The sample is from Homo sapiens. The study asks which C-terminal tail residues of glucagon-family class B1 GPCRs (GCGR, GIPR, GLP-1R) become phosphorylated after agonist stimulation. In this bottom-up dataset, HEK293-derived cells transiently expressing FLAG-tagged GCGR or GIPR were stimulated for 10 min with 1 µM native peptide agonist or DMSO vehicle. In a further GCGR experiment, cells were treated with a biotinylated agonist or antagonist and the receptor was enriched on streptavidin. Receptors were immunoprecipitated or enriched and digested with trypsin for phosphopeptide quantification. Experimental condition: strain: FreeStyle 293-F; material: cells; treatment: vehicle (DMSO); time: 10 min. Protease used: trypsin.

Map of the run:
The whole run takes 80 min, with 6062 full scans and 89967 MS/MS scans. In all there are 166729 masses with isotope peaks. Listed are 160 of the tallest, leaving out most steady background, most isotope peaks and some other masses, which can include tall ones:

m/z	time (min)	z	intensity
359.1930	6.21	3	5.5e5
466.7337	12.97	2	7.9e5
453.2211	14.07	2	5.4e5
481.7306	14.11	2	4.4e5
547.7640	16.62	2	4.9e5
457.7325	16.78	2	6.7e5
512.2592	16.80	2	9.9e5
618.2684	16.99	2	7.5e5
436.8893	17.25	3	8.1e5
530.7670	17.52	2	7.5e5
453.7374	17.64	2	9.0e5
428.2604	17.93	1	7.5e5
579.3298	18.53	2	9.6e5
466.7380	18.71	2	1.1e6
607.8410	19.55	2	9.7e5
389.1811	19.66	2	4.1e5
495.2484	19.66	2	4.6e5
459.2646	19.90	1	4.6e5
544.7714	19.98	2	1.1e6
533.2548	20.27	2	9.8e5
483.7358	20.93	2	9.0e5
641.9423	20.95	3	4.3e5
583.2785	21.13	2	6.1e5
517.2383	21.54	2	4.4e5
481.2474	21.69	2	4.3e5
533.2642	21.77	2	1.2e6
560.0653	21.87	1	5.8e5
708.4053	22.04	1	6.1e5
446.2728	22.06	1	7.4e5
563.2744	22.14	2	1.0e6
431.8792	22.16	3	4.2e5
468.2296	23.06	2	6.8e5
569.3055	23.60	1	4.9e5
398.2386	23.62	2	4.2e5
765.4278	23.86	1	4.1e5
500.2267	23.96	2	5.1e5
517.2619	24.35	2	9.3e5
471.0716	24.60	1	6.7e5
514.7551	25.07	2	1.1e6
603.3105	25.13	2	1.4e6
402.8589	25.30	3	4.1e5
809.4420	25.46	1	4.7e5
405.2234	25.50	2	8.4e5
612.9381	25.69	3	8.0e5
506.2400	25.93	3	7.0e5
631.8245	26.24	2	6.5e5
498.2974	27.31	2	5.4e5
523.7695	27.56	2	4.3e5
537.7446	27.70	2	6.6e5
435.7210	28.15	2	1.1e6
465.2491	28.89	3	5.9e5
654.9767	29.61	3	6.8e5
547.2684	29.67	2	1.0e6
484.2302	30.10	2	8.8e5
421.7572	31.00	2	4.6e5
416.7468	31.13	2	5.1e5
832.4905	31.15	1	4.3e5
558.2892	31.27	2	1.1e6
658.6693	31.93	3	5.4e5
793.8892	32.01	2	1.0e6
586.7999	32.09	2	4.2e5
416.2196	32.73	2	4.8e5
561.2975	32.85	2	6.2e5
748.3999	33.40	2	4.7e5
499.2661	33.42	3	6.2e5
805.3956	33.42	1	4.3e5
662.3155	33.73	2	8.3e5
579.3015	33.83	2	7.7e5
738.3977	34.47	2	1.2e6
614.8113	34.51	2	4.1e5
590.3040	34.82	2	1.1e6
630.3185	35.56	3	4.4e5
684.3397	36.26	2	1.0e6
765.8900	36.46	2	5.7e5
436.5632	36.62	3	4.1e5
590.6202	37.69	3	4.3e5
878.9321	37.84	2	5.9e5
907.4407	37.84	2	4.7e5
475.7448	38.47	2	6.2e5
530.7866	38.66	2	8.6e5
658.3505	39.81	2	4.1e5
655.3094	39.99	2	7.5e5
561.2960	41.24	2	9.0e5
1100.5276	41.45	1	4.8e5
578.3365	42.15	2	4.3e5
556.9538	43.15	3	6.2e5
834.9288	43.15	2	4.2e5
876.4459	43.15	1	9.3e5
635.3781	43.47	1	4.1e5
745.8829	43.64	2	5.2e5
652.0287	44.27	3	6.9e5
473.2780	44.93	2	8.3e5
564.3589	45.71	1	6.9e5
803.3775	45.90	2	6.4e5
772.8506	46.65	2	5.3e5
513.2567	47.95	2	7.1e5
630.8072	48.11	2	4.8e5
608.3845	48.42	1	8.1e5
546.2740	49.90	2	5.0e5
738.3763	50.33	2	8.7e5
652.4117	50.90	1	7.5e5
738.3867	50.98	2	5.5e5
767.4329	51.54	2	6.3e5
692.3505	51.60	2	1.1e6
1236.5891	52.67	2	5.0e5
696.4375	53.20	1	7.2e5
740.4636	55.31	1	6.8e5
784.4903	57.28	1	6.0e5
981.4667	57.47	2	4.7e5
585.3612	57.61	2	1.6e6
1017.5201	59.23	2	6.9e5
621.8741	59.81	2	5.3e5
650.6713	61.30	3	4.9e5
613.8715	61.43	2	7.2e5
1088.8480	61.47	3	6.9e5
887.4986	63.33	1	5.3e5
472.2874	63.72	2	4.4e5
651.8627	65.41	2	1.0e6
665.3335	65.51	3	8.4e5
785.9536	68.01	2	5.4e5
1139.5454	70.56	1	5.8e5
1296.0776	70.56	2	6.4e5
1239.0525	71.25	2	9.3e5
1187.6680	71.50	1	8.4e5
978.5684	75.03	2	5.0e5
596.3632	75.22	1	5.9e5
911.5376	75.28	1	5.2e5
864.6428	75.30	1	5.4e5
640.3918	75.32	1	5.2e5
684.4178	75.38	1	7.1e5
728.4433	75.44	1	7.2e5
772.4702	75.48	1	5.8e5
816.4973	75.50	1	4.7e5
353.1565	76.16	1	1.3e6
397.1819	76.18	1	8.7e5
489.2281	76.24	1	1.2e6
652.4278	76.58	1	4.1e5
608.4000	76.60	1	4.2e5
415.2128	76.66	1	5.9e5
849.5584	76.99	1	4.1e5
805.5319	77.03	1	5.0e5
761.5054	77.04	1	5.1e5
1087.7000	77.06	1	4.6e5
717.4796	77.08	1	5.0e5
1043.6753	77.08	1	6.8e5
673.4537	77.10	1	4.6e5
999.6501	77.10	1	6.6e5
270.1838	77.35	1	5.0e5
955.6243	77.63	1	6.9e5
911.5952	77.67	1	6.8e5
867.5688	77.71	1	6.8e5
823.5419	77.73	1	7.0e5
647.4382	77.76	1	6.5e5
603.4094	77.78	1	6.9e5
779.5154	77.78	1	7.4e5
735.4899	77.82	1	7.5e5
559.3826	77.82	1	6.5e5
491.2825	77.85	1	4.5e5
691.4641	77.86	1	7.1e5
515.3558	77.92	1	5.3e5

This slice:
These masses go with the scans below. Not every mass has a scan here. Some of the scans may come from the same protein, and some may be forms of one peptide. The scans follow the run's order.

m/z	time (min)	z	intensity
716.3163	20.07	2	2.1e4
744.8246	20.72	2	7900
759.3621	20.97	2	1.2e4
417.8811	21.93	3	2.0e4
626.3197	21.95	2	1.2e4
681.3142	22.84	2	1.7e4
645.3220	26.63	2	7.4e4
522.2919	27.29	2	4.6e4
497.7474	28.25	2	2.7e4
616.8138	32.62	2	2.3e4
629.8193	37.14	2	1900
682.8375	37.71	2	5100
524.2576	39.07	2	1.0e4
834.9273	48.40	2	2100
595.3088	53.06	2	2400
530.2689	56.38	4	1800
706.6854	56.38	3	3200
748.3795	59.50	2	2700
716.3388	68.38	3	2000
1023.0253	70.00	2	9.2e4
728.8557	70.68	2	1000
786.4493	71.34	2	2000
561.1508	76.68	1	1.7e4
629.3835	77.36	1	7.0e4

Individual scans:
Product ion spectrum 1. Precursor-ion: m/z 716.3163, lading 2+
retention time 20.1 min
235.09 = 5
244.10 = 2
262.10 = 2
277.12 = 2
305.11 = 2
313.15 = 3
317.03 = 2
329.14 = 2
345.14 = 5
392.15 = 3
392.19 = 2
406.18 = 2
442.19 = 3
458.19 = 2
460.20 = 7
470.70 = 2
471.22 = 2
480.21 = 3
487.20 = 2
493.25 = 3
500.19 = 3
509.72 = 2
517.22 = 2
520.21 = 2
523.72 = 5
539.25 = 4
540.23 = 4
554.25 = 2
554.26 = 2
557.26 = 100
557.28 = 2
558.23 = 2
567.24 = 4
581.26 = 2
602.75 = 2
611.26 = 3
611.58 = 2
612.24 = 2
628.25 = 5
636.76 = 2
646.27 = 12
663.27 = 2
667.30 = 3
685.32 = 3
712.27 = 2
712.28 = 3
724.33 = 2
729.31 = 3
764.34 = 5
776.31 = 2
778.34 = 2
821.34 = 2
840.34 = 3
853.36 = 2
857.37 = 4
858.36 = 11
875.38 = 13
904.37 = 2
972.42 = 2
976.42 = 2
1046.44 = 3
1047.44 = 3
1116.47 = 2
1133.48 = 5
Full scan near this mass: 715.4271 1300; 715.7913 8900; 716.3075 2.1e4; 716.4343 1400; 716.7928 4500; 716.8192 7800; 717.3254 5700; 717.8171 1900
Peak labels: 235.09: y2 +SE, 460.20: y4 +PQ, 557.26: y5 +P, 685.32: y6 +Q, 517.22: b5, 646.27: b6 +E, 875.38: b8 +TQ, 972.42: b9 +P, 345.14: y3-H2O, 442.19: y4-H2O, 539.25: y5-H2O, 540.23: y5-NH3, 667.30: y6-H2O, 500.19: b5-NH3, 628.25: b6-H2O, 729.31: b7-H2O, 857.37: b8-H2O, 858.36: b8-NH3, 313.15: int. PQS, 458.19: int. DVNE
Candidate sequences:
1) TSDVNETQPPQSE | 99%
Source protein: Myosin-10 (MYH10, P35580)

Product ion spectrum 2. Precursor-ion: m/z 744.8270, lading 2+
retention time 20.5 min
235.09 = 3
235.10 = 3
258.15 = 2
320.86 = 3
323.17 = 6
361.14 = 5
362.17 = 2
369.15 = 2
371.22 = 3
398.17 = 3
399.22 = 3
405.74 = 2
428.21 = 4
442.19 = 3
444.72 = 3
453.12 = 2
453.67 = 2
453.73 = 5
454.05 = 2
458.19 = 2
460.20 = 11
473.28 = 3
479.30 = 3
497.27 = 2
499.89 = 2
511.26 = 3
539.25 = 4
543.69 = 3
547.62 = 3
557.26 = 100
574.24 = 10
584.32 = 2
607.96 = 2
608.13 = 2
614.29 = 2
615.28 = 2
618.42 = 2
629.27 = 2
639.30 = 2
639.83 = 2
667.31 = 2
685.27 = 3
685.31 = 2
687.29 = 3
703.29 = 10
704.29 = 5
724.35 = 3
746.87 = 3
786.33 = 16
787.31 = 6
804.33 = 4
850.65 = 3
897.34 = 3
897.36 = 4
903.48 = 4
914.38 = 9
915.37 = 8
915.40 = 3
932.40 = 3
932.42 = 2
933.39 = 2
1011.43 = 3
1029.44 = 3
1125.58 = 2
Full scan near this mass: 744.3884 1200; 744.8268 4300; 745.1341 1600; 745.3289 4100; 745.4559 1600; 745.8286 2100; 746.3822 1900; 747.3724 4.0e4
Relative to scan 1, this peptide measures about 57.02 Da heavier. Recurring here: that scan's y2, y5 and y6. Moved by the same mass: scan 1's b5 to 574.24, b6 to 703.29, b8 to 932.40, b9 to 1029.44.
Peak labels: 235.09: y2 +SE, 557.26: y5 +PPQ, 685.31: y6 +Q, 915.40: y8 +ET, 361.14: b3 +(cam)-TSD, 460.20: b4 +V, 574.24: b5 +N, 703.29: b6 +E, 804.33: b7 +T, 932.40: b8 +Q, 1029.44: b9 +P, 667.31: y6-H2O, 442.19: b4-H2O, 685.27: b6-H2O, 786.33: b7-H2O, 787.31: b7-NH3, 914.38: b8-H2O, 915.37: b8-NH3, 1011.43: b9-H2O, 323.17: int. QPP, 458.19: int. DVNE
Candidate sequences:
1) (cam)-TSDVNETQPPQSE | 65%
2) TSD(cam)VNETQPPQSE | 10%
Source protein: Myosin-10 (MYH10, P35580), if the peptide is right

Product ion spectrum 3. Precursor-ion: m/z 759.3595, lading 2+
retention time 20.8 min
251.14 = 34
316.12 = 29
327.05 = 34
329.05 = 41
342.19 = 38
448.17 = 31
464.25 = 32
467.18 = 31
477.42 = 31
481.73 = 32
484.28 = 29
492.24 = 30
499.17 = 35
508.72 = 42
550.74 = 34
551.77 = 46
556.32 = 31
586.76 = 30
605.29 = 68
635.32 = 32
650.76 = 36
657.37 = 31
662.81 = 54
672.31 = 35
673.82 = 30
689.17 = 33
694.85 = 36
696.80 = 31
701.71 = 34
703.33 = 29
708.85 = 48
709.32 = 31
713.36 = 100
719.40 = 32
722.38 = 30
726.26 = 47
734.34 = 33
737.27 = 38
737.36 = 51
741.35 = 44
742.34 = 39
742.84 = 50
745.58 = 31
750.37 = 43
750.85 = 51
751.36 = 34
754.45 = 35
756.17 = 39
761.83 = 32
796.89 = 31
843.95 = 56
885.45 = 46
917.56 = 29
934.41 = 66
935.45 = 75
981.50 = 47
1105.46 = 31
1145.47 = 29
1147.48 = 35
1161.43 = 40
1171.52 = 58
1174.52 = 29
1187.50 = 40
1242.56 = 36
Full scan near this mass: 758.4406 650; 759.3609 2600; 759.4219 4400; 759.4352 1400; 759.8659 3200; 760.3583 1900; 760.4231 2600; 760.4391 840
Peak labels: 605.29: y5, 734.34: y6 +E, 934.41: y8 +EA, 342.19: b2 +(cam)-RQ, 713.36: b5 +LEE, 1171.52: b9, 1242.56: b10 +A, 672.31: b11++ +T, 750.37: p-H2O++, 750.85: p-NH3++
Candidate sequences:
1) (cam)-RQLEEAEEEATR | 40%
2) RQLE(cam)EAEEEATR | 15%
Source protein: Myosin-10 (MYH10, P35580), if the peptide is right

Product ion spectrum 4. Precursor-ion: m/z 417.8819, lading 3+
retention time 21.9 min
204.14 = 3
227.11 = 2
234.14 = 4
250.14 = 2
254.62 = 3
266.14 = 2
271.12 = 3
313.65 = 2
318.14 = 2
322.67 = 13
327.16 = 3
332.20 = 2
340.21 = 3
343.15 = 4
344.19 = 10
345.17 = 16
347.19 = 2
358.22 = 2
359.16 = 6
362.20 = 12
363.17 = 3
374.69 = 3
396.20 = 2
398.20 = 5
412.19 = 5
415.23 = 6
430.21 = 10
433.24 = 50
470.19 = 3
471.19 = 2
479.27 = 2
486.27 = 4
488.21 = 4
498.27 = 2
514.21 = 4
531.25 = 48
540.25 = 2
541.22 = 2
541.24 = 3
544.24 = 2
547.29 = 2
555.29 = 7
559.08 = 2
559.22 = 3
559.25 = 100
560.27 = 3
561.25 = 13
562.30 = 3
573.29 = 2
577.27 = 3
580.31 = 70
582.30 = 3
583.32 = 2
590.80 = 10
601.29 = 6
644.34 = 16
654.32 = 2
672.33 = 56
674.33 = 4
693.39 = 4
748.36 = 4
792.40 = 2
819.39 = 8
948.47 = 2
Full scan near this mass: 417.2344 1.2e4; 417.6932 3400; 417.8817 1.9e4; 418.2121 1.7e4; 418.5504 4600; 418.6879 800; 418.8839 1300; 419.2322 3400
Peak labels: 234.14: y2 +SK, 362.20: y3 +Q, 433.24: y4 +A, 580.31: y5 +F, 693.39: y6 +I, 547.29: y9++ +RDE, 590.80: y10++ +S, 430.21: b4, 559.25: b5 +E, 672.33: b6 +I, 819.39: b7 +F, 344.19: y3-H2O, 345.17: y3-NH3, 415.23: y4-H2O, 412.19: b4-H2O, 541.24: b5-H2O, 271.12: b5-H2O++, 654.32: b6-H2O, 531.25: a5, 644.34: a6, 359.16: int. SRD, 488.21: int. SRDE
Candidate sequences:
1) ASRDEIFAQSK | 99%
Source protein: Myosin-10 (MYH10, P35580)

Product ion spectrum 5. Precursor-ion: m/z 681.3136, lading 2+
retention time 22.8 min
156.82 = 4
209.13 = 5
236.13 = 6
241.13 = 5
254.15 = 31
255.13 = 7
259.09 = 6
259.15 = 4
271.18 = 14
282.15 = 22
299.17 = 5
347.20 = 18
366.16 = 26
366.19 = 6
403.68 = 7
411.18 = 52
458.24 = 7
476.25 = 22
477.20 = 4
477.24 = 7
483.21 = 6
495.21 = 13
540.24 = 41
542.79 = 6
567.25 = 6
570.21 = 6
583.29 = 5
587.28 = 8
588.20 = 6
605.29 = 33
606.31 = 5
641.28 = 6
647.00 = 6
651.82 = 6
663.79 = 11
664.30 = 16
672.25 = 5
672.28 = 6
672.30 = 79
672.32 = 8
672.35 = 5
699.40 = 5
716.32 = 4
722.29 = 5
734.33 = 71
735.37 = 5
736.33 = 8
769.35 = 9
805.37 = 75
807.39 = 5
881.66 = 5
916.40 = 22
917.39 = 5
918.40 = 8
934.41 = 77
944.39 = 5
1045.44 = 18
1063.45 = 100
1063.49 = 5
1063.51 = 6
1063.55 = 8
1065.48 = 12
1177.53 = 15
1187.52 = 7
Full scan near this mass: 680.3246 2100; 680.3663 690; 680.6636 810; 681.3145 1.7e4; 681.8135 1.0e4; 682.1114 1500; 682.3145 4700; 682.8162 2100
Peak labels: 347.20: y3 +ATR, 476.25: y4 +E, 605.29: y5 +E, 734.33: y6 +E, 805.37: y7 +A, 934.41: y8 +E, 1063.45: y9 +E, 299.17: b2 +(cam)-QL, 1187.52: b10, 458.24: y4-H2O, 587.28: y5-H2O, 716.32: y6-H2O, 916.40: y8-H2O, 917.39: y8-NH3, 1045.44: y9-H2O, 282.15: b2-NH3, 411.18: b3-NH3, 540.24: b4-NH3, 271.18: a2, 672.30: p-H2O++, 259.09: int. EE
Candidate sequences:
1) (cam)-QLEEAEEEATR | 55%
Source protein: Myosin-10 (MYH10, P35580), if the peptide is right

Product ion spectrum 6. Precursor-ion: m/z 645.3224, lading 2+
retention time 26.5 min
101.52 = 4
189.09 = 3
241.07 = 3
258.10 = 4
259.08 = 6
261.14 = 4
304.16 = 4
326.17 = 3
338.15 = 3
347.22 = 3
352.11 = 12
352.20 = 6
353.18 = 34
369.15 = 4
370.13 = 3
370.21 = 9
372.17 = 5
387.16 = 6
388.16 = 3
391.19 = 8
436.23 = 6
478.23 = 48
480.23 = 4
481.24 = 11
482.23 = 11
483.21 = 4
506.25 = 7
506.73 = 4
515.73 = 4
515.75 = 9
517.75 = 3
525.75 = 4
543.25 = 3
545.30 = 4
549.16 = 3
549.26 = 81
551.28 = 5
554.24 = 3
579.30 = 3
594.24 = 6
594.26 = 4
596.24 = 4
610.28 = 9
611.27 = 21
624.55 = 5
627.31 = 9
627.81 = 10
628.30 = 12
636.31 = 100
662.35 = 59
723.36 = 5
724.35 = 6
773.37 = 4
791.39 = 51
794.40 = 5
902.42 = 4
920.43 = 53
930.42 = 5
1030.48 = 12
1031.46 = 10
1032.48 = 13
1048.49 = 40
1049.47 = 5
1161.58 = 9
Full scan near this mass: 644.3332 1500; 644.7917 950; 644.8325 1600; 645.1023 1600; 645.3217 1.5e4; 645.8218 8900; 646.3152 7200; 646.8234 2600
Peak labels: 304.16: y2 +ER, 391.19: y3 +S, 478.23: y4 +S, 549.26: y5 +A, 662.35: y6 +L, 791.39: y7 +E, 920.43: y8 +E, 1048.49: y9 +Q, 1161.58: y10 +L, 370.21: b3 +QLQ, 628.30: b5 +EE, 773.37: y7-H2O, 902.42: y8-H2O, 1030.48: y9-H2O, 1031.46: y9-NH3, 515.75: y9-H2O++, 352.20: b3-H2O, 353.18: b3-NH3, 481.24: b4-H2O, 482.23: b4-NH3, 610.28: b5-H2O, 611.27: b5-NH3, 723.36: b6-H2O, 724.35: b6-NH3, 794.40: b7-H2O, 636.31: p-H2O++
Candidate sequences:
1) QLQEELASSER | 99%
Source protein: Myosin-10 (MYH10, P35580)

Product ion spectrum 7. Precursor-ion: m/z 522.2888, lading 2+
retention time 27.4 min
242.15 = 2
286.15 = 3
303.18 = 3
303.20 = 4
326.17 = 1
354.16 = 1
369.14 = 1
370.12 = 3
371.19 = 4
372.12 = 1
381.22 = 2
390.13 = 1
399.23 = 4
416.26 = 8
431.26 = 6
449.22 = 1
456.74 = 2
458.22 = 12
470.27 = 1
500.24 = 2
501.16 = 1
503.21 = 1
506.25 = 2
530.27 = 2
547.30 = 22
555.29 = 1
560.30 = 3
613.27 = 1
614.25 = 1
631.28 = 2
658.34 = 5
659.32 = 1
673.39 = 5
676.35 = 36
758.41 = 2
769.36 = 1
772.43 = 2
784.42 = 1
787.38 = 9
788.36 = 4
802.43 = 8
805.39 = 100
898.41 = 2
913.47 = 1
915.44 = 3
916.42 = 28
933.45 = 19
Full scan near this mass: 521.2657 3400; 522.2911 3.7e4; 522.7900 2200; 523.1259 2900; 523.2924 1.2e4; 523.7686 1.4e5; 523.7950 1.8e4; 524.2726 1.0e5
Peak labels: none
Candidate sequences: no reliable match

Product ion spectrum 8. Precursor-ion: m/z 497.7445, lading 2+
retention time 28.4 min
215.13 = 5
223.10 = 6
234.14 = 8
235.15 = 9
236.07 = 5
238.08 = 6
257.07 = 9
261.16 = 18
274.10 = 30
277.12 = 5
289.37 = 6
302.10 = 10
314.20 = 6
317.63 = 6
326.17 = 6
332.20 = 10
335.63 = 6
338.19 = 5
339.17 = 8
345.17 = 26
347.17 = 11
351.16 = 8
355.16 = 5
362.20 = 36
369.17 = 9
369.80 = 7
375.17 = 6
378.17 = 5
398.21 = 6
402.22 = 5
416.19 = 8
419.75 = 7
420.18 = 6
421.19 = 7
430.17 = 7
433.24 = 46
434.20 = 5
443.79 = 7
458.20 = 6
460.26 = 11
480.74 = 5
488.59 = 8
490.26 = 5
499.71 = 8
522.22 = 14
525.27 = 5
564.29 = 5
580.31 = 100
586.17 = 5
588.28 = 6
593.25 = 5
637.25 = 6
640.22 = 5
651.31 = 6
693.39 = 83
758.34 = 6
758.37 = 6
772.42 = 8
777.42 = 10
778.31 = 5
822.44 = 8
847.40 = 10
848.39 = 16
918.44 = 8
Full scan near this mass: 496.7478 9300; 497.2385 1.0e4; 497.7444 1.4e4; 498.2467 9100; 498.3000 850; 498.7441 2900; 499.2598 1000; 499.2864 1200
Compared with scan 4, this peptide measures about 257.15 Da lighter. Shared peaks include scan 4's y2, y3, y4, y5 and y6. Moved by the same mass: that scan's b5 to 302.10 (b2 here).
Peak labels: 234.14: y2 +SK, 362.20: y3 +Q, 433.24: y4 +A, 580.31: y5 +F, 693.39: y6 +I, 822.44: y7 +E, 302.10: b2 +(cam)-DE, 848.39: b7, 345.17: y3-NH3, 274.10: a2, 347.17: int. FAQ, 460.26: int. IFAQ
Candidate sequences:
1) (cam)-DEIFAQSK | 85%
Source protein: Myosin-10 (MYH10, P35580)

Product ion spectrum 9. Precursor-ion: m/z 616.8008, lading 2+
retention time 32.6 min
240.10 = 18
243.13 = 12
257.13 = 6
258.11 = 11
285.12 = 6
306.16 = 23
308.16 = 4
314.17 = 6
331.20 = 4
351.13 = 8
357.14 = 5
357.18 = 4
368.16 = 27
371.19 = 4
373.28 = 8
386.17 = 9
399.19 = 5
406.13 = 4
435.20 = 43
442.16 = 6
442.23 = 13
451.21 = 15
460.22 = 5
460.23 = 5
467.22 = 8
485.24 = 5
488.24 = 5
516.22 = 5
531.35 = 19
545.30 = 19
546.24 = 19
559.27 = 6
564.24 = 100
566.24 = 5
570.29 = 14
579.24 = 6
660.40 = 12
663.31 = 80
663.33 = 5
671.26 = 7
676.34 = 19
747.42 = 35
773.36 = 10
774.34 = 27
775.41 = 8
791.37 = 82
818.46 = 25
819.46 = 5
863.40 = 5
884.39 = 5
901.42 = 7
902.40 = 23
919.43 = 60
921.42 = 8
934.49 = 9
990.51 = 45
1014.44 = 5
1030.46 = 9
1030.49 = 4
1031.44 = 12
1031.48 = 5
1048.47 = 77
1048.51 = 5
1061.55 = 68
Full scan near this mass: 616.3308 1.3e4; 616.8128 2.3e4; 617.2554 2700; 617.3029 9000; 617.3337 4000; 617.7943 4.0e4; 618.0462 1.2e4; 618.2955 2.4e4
Peak labels: 306.16: y2 +MR, 435.20: y3 +E, 564.24: y4 +E, 663.31: y5 +V, 791.37: y6 +Q, 919.43: y7 +Q, 460.22: y7++, 1048.47: y8 +E, 314.17: b3 +ALE, 442.23: b4 +Q, 570.29: b5 +Q, 546.24: y4-H2O, 773.36: y6-H2O, 774.34: y6-NH3, 901.42: y7-H2O, 902.40: y7-NH3, 451.21: y7-H2O++, 1030.46: y8-H2O, 1031.44: y8-NH3, 516.22: y8-NH3++, 240.10: int. EQ-H2O, 258.11: int. EQ, 357.18: int. QVE, 368.16: int. EQQ-H2O, 371.19: int. LEQ, 386.17: int. EQQ
Candidate sequences:
1) ALEQQVEEMR | 99%
Source protein: Myosin-10 (MYH10, P35580)
Likely interfering peptide: AVAGDASESALLK, 2+, precursor 616.33. Ions: 485.24: b6, 531.35: y5, 747.42: y7, 818.46: y8, 990.51: y10, 1061.55: y11

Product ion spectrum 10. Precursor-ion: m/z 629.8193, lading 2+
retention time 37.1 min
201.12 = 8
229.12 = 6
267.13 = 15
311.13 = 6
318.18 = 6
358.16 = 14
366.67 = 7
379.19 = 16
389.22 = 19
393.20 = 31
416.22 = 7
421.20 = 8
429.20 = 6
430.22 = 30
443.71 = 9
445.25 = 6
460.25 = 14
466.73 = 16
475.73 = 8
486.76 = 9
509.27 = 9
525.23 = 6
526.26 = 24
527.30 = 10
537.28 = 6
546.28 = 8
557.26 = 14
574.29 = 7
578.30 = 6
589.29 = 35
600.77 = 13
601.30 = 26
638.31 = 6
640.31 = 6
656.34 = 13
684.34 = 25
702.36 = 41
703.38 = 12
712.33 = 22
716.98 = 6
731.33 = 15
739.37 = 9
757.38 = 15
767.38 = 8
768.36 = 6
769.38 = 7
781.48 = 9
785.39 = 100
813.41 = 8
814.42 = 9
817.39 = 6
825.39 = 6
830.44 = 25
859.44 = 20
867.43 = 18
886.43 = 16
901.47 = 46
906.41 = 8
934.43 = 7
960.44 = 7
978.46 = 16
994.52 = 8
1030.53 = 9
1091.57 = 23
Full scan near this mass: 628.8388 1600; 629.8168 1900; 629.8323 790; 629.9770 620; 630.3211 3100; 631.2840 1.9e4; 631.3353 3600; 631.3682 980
Peak labels: none
Candidate sequences: none found

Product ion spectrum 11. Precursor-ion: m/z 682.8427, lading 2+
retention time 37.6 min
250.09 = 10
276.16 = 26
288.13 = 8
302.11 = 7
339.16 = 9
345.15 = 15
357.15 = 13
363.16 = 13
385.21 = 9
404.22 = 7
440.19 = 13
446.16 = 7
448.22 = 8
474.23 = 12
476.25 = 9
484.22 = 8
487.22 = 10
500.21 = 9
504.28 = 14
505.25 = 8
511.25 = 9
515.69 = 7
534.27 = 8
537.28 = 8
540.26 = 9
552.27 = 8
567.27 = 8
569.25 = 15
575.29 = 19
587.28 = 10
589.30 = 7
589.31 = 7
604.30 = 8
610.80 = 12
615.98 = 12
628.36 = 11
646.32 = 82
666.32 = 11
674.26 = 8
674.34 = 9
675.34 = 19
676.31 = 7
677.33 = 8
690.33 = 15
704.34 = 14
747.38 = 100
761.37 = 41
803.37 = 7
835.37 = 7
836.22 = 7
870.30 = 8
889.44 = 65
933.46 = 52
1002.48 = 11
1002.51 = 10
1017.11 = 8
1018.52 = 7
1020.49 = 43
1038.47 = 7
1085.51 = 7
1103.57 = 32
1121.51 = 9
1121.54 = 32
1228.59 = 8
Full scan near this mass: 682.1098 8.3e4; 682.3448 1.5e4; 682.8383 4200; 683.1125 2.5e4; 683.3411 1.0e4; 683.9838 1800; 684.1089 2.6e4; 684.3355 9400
Peak labels: 276.16: y2 +TR, 504.28: y4 +ID, 690.33: y6 +AD, 761.37: y7 +A, 889.44: y8 +Q, 1002.51: y9 +I, 1103.57: y10 +T, 363.16: b3 +FNT, 476.25: b4 +I, 604.30: b5 +Q, 675.34: b6 +A, 345.15: b3-H2O, 587.28: b5-NH3, 674.34: p-NH3++
Candidate sequences:
1) FNTIQAADIDTR | 99%
Source protein: Actin-related protein 2 (ACTR2, P61160)

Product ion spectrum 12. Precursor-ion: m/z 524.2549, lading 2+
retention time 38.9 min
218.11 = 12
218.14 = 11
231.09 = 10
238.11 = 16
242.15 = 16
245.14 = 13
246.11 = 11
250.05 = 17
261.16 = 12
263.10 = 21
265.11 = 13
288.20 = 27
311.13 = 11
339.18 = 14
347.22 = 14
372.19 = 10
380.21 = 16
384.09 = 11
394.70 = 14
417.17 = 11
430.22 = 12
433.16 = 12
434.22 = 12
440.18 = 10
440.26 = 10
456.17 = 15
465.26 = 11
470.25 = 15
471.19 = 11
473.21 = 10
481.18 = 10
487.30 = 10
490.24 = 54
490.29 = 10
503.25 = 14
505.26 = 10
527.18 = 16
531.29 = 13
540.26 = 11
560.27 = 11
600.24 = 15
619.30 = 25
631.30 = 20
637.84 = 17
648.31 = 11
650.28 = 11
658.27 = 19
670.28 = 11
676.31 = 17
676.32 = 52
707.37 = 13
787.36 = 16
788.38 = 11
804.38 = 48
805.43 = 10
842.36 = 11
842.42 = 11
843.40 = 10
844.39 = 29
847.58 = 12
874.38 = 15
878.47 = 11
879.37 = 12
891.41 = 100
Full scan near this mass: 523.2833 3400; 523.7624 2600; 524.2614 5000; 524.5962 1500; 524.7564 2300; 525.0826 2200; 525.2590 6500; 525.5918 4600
Peak labels: 490.24: y3 +WER, 676.32: y4 +W, 804.38: y5 +Q, 891.41: y6 +S, 372.19: b3 +(cam)-VSQ, 787.36: y5-NH3, 874.38: y6-NH3, 540.26: b4-H2O
Candidate sequences:
1) (cam)-VSQWWER | 85%
Source protein: Very-long-chain (3R)-3-hydroxyacyl-CoA dehydratase 3 (HACD3, Q9P035)

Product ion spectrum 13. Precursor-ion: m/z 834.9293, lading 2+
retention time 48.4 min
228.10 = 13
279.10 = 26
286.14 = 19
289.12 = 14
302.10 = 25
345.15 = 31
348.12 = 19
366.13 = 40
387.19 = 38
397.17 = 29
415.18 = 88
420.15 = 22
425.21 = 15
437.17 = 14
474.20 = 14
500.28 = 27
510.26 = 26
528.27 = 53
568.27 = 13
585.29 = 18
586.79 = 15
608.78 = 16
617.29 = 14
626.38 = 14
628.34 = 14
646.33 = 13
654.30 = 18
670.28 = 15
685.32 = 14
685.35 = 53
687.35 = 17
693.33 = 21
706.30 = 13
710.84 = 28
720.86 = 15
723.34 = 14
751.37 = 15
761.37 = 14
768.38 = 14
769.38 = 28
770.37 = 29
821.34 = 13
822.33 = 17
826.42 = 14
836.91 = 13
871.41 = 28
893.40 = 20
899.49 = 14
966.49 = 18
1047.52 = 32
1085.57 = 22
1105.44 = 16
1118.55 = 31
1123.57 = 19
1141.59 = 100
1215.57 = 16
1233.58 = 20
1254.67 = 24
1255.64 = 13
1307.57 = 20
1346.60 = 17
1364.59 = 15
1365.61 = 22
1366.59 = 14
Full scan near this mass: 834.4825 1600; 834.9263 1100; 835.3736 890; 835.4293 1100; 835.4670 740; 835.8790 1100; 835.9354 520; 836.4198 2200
Peak labels: 685.35: y6, 899.49: y8 +TL, 1141.59: y11 +GGQ, 1254.67: y12 +L, 720.86: y14++ +GE, 286.14: b3 +LDG, 415.18: b4 +E, 528.27: b5 +L, 585.29: b6 +G, 770.37: b8 +GQ, 871.41: b9 +T, 769.38: b15++, 1123.57: y11-H2O, 397.17: b4-H2O, 510.26: b5-H2O, 966.49: b10-H2O, 1233.58: b12-NH3, 617.29: b12-NH3++, 710.84: b14-H2O++, 387.19: a4, 826.42: p-NH3++, 302.10: int. DGE
Candidate sequences:
1) LDGELGGQTLEHSTVL | 99%
Source protein: Gamma-tubulin complex component 2 (TUBGCP2, Q9BSJ2)

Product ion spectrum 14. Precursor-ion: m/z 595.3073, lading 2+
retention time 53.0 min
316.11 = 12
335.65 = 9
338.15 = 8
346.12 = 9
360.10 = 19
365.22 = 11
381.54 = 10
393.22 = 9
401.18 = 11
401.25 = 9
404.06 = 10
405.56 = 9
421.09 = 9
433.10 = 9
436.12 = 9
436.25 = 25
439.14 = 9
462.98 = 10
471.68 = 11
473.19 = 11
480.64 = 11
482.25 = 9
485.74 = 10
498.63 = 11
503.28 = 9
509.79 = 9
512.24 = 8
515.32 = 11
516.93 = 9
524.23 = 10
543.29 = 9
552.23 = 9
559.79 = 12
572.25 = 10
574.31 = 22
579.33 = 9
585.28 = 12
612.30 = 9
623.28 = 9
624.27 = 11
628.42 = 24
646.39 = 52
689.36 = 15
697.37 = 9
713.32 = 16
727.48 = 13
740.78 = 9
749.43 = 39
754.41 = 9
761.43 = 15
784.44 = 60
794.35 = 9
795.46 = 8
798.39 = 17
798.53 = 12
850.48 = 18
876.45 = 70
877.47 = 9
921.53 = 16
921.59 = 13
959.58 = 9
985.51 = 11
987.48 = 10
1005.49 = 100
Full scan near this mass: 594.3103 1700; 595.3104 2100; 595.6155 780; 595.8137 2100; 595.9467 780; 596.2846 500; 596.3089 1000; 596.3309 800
Peak labels: 365.22: y3 +AFK, 436.25: y4 +A, 646.39: y6 +PL, 761.43: y7 +D, 876.45: y8 +D, 1005.49: y9 +E, 559.79: y10++ +L, 987.48: y9-H2O, 623.28: b6-H2O
Candidate sequences:
1) ALEDDPLAAFK | 99%
Source protein: Mitochondrial import inner membrane translocase subunit TIM50 (TIMM50, Q3ZCQ8)

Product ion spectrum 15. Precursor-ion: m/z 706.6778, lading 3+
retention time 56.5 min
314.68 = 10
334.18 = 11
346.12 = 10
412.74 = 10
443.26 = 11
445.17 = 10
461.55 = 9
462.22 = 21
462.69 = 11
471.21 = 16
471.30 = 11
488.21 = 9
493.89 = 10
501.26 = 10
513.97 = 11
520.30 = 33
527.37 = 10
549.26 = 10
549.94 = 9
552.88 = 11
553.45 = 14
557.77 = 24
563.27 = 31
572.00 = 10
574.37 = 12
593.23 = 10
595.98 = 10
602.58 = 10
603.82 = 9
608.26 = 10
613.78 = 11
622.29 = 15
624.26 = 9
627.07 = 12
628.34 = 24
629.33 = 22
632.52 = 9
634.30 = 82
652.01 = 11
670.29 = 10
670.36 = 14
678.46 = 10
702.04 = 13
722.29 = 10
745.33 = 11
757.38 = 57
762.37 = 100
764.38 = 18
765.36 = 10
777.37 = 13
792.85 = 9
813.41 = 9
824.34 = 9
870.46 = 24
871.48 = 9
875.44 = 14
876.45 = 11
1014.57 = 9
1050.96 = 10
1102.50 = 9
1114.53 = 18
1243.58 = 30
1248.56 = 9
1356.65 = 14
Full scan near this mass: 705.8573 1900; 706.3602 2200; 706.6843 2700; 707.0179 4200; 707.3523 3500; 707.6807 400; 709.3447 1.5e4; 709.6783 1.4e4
Peak labels: 462.22: y4, 563.27: y5 +T, 634.30: y6 +A, 762.37: y7 +Q, 875.44: y8 +L, 1248.56: y11 +EDE, 628.34: b5, 314.68: b5++, 757.38: b6 +E, 870.46: b7 +L, 1114.53: b9 +ED, 557.77: b9++, 1243.58: b10 +E, 622.29: b10++, 1356.65: b11 +L, 745.33: y7-NH3, 1102.50: y10-NH3, 549.26: b9-NH3++, 613.78: b10-NH3++, 346.12: int. TED
Candidate sequences:
1) RTQLEELEDELQATEDAK | 99%
Source protein: Myosin-10 (MYH10, P35580)

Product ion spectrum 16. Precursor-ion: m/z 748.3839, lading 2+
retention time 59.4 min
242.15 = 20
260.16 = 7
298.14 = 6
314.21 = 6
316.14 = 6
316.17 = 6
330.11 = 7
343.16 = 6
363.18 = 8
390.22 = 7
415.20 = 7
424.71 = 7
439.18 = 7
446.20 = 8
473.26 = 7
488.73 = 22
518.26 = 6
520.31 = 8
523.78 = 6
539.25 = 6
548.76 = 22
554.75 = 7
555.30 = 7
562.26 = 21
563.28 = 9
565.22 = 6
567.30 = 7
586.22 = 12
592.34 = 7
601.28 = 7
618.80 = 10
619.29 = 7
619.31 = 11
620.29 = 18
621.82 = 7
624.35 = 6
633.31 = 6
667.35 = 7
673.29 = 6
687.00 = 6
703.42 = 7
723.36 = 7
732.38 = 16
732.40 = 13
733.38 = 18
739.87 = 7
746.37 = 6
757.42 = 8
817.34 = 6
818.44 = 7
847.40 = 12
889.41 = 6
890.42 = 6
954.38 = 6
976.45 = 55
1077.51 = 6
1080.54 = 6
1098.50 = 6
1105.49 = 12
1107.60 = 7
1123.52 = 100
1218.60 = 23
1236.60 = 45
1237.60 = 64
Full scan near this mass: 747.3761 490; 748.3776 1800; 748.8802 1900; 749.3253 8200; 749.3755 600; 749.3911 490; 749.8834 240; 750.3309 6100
Peak labels: 260.16: y2 +QL, 520.31: y4 +FL, 363.18: b4, 619.29: b6 +QQ, 732.38: b7 +L, 847.40: b8 +D, 976.45: b9 +E, 488.73: b9++, 1123.52: b10 +F, 562.26: b10++, 1236.60: b11 +L, 618.80: b11++, 242.15: y2-H2O, 746.37: y6-H2O, 601.28: b6-H2O, 415.20: b8-H2O++, 1105.49: b10-H2O, 1218.60: b11-H2O, 739.87: p-NH3++, 518.26: int. EFLQ, 1237.60: b11 isotope
Candidate sequences:
1) HPAGQQLDEFLQL | 99%
Source protein: MMS19 nucleotide excision repair protein homolog (MMS19, Q96T76)

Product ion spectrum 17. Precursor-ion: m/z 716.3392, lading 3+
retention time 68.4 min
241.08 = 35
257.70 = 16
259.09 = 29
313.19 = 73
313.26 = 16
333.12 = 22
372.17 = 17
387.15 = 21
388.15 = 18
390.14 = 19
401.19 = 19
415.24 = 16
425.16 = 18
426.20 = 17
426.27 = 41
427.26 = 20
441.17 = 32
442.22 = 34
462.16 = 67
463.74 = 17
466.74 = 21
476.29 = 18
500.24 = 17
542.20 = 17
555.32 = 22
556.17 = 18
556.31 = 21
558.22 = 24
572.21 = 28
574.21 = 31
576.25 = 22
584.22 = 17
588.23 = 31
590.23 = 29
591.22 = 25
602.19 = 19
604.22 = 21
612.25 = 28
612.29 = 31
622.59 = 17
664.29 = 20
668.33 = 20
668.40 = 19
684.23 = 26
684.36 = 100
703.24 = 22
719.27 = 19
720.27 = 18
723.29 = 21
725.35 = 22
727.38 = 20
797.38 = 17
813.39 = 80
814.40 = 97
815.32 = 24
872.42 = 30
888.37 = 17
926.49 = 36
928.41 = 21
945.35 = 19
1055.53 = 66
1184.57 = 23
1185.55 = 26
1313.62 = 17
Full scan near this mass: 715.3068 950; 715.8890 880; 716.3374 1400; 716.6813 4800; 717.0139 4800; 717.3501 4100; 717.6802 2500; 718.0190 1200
Peak labels: 313.19: b3 +IAQ, 426.27: b4 +L, 555.32: b5 +E, 684.36: b6 +E, 813.39: b7 +E, 926.49: b8 +L, 1055.53: b9 +E, 1184.57: b10 +E, 1313.62: b11 +E, 387.15: int. EEQ, 500.24: int. QLEE
Candidate sequences:
1) IAQLEEELEEEQSNMELL | 99%
Source protein: Myosin-10 (MYH10, P35580)

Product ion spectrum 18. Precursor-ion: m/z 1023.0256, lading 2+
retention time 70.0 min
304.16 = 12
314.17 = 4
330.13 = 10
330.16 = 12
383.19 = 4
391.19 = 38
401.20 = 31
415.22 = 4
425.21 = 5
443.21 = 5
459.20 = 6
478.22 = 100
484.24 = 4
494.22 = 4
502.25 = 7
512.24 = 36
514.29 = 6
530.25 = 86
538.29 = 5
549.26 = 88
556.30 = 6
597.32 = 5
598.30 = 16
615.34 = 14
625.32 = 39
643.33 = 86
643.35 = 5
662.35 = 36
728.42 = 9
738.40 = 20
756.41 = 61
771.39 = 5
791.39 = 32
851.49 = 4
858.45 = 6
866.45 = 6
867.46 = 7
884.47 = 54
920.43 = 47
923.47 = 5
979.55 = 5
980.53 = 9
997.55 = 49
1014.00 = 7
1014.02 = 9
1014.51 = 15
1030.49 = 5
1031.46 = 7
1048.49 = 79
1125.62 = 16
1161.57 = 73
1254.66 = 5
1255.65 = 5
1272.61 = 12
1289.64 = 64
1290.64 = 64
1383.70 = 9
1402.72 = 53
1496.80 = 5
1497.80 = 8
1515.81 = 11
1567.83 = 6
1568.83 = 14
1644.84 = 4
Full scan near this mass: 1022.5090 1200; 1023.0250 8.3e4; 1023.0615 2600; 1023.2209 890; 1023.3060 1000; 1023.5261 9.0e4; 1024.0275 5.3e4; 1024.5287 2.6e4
Against scan 6, this peptide measures about 755.41 Da heavier. Recurring here: that scan's y3, y4, y5, y6, y7, y8, y9 and y10. Moved by the same mass: that scan's b3 to 1125.62 (b10 here), b5 to 1383.70 (b12 here).
Peak labels: 304.16: y2 +ER, 391.19: y3 +S, 478.22: y4 +S, 549.26: y5 +A, 662.35: y6 +L, 791.39: y7 +E, 920.43: y8 +E, 1048.49: y9 +Q, 1161.57: y10 +L, 1289.64: y11 +Q, 1402.72: y12 +L, 1515.81: y13 +I, 1644.84: y14 +E, 858.45: y15++ +A, 330.16: b3 +SLE, 401.20: b4 +A, 530.25: b5 +E, 643.33: b6 +I, 756.41: b7 +L, 884.47: b8 +Q, 997.55: b9 +L, 1125.62: b10 +Q, 1254.66: b11 +E, 1383.70: b12 +E, 1496.80: b13 +L, 1567.83: b14 +A, 1030.49: y9-H2O, 1031.46: y9-NH3, 1272.61: y11-NH3, 1497.80: y13-H2O, 383.19: b4-H2O, 512.24: b5-H2O, 625.32: b6-H2O, 738.40: b7-H2O, 866.45: b8-H2O, 867.46: b8-NH3, 979.55: b9-H2O, 980.53: b9-NH3, 502.25: a5, 615.34: a6, 728.42: a7, 1014.02: p-H2O++, 1014.51: p-NH3++, 314.17: int. LEA, 330.13: int. EAE, 443.21: int. LEAE, 1290.64: y11 isotope
Candidate sequences:
1) SLEAEILQLQEELASSER | 99%
Source protein: Myosin-10 (MYH10, P35580)

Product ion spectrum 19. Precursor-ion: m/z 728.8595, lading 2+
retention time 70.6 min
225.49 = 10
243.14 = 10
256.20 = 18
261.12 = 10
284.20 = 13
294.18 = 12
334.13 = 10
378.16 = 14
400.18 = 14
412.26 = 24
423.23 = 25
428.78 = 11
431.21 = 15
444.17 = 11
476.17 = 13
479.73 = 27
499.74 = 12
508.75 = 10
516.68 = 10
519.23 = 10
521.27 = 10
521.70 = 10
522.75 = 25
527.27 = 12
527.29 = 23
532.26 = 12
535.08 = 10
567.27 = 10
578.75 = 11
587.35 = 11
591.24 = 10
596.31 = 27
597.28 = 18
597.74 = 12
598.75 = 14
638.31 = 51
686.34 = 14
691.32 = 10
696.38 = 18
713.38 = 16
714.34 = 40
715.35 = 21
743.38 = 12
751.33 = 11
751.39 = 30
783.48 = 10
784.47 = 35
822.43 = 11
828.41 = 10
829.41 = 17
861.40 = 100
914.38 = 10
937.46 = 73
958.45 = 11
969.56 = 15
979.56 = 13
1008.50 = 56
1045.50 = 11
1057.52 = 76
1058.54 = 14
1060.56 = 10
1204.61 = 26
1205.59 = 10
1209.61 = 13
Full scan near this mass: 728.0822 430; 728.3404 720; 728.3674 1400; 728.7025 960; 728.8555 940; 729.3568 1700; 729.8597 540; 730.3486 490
Peak labels: 400.18: y3 +FAY, 596.31: y5 +PV, 743.38: y6 +F, 567.27: b5, 714.34: b6 +F, 861.40: b7 +F, 431.21: b7++, 958.45: b8 +P, 479.73: b8++, 1057.52: b9 +V, 1204.61: b10 +F, 638.31: b11++ +A, 686.34: a6
Candidate sequences:
1) HC(cam)LGVFFPVFAY | 99%
Source protein: Condensin complex subunit 3 (NCAPG, Q9BPX3)

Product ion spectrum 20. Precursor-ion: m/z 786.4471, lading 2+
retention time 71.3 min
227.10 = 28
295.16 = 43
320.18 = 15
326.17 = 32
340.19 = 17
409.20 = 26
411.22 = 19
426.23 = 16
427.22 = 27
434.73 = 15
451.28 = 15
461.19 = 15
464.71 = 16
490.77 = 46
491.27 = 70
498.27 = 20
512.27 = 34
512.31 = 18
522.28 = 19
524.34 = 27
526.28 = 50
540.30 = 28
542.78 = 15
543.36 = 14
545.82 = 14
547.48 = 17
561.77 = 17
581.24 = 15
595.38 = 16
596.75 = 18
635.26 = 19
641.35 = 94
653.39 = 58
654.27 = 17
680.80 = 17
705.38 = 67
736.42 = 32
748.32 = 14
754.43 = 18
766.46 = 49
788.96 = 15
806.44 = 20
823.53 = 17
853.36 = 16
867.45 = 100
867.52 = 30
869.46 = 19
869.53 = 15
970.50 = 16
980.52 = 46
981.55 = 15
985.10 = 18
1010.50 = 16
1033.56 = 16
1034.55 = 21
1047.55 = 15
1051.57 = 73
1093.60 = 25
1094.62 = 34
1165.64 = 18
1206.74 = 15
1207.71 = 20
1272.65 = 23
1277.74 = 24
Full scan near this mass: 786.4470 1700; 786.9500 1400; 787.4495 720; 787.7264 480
Peak labels: 295.16: y2 +LY, 705.38: y6, 806.44: y7 +T, 653.39: b6, 766.46: b7 +L, 867.52: b8 +T, 1093.60: b10 +PE, 1277.74: b12 +IA
Candidate sequences:
1) LIPVETLTPEIALY | 65%
Source protein: Condensin complex subunit 3 (NCAPG, Q9BPX3), if the peptide is right

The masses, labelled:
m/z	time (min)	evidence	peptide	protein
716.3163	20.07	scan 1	TSDVNETQPPQSE	MYH10
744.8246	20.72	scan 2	(cam)-TSDVNETQPPQSE (uncertain)	MYH10, if the peptide is right
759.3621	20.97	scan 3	(cam)-RQLEEAEEEATR (only a guess)	MYH10, if the peptide is right
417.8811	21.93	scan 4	ASRDEIFAQSK	MYH10
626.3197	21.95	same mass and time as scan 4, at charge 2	ASRDEIFAQSK	MYH10
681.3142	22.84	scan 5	(cam)-QLEEAEEEATR (uncertain)	MYH10, if the peptide is right
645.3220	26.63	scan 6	QLQEELASSER	MYH10
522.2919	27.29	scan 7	not assigned	-
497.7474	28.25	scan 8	(cam)-DEIFAQSK	MYH10
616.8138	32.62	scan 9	ALEQQVEEMR	MYH10
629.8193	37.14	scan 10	not assigned	-
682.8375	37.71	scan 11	FNTIQAADIDTR	ACTR2
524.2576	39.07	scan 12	(cam)-VSQWWER	HACD3
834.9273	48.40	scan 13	LDGELGGQTLEHSTVL	TUBGCP2
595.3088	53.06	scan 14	ALEDDPLAAFK	TIMM50
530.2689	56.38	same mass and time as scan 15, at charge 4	RTQLEELEDELQATEDAK	MYH10
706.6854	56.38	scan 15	RTQLEELEDELQATEDAK	MYH10
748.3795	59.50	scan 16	HPAGQQLDEFLQL	MMS19
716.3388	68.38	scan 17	IAQLEEELEEEQSNMELL	MYH10
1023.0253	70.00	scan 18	SLEAEILQLQEELASSER	MYH10
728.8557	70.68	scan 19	HC(cam)LGVFFPVFAY	NCAPG
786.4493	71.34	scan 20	LIPVETLTPEIALY (uncertain)	NCAPG, if the peptide is right
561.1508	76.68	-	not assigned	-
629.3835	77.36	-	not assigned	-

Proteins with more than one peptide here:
- Scans 1, 4, 6, 8, 9, 15, 17 and 18: 8 peptides of Myosin-10 (MYH10, P35580). These scans cover residues 1536-1562, 1666-1676, 1684-1701, 1738-1755 and 1964-1976 of its 1976 residues. Scans 2, 3 and 5 may belong here too.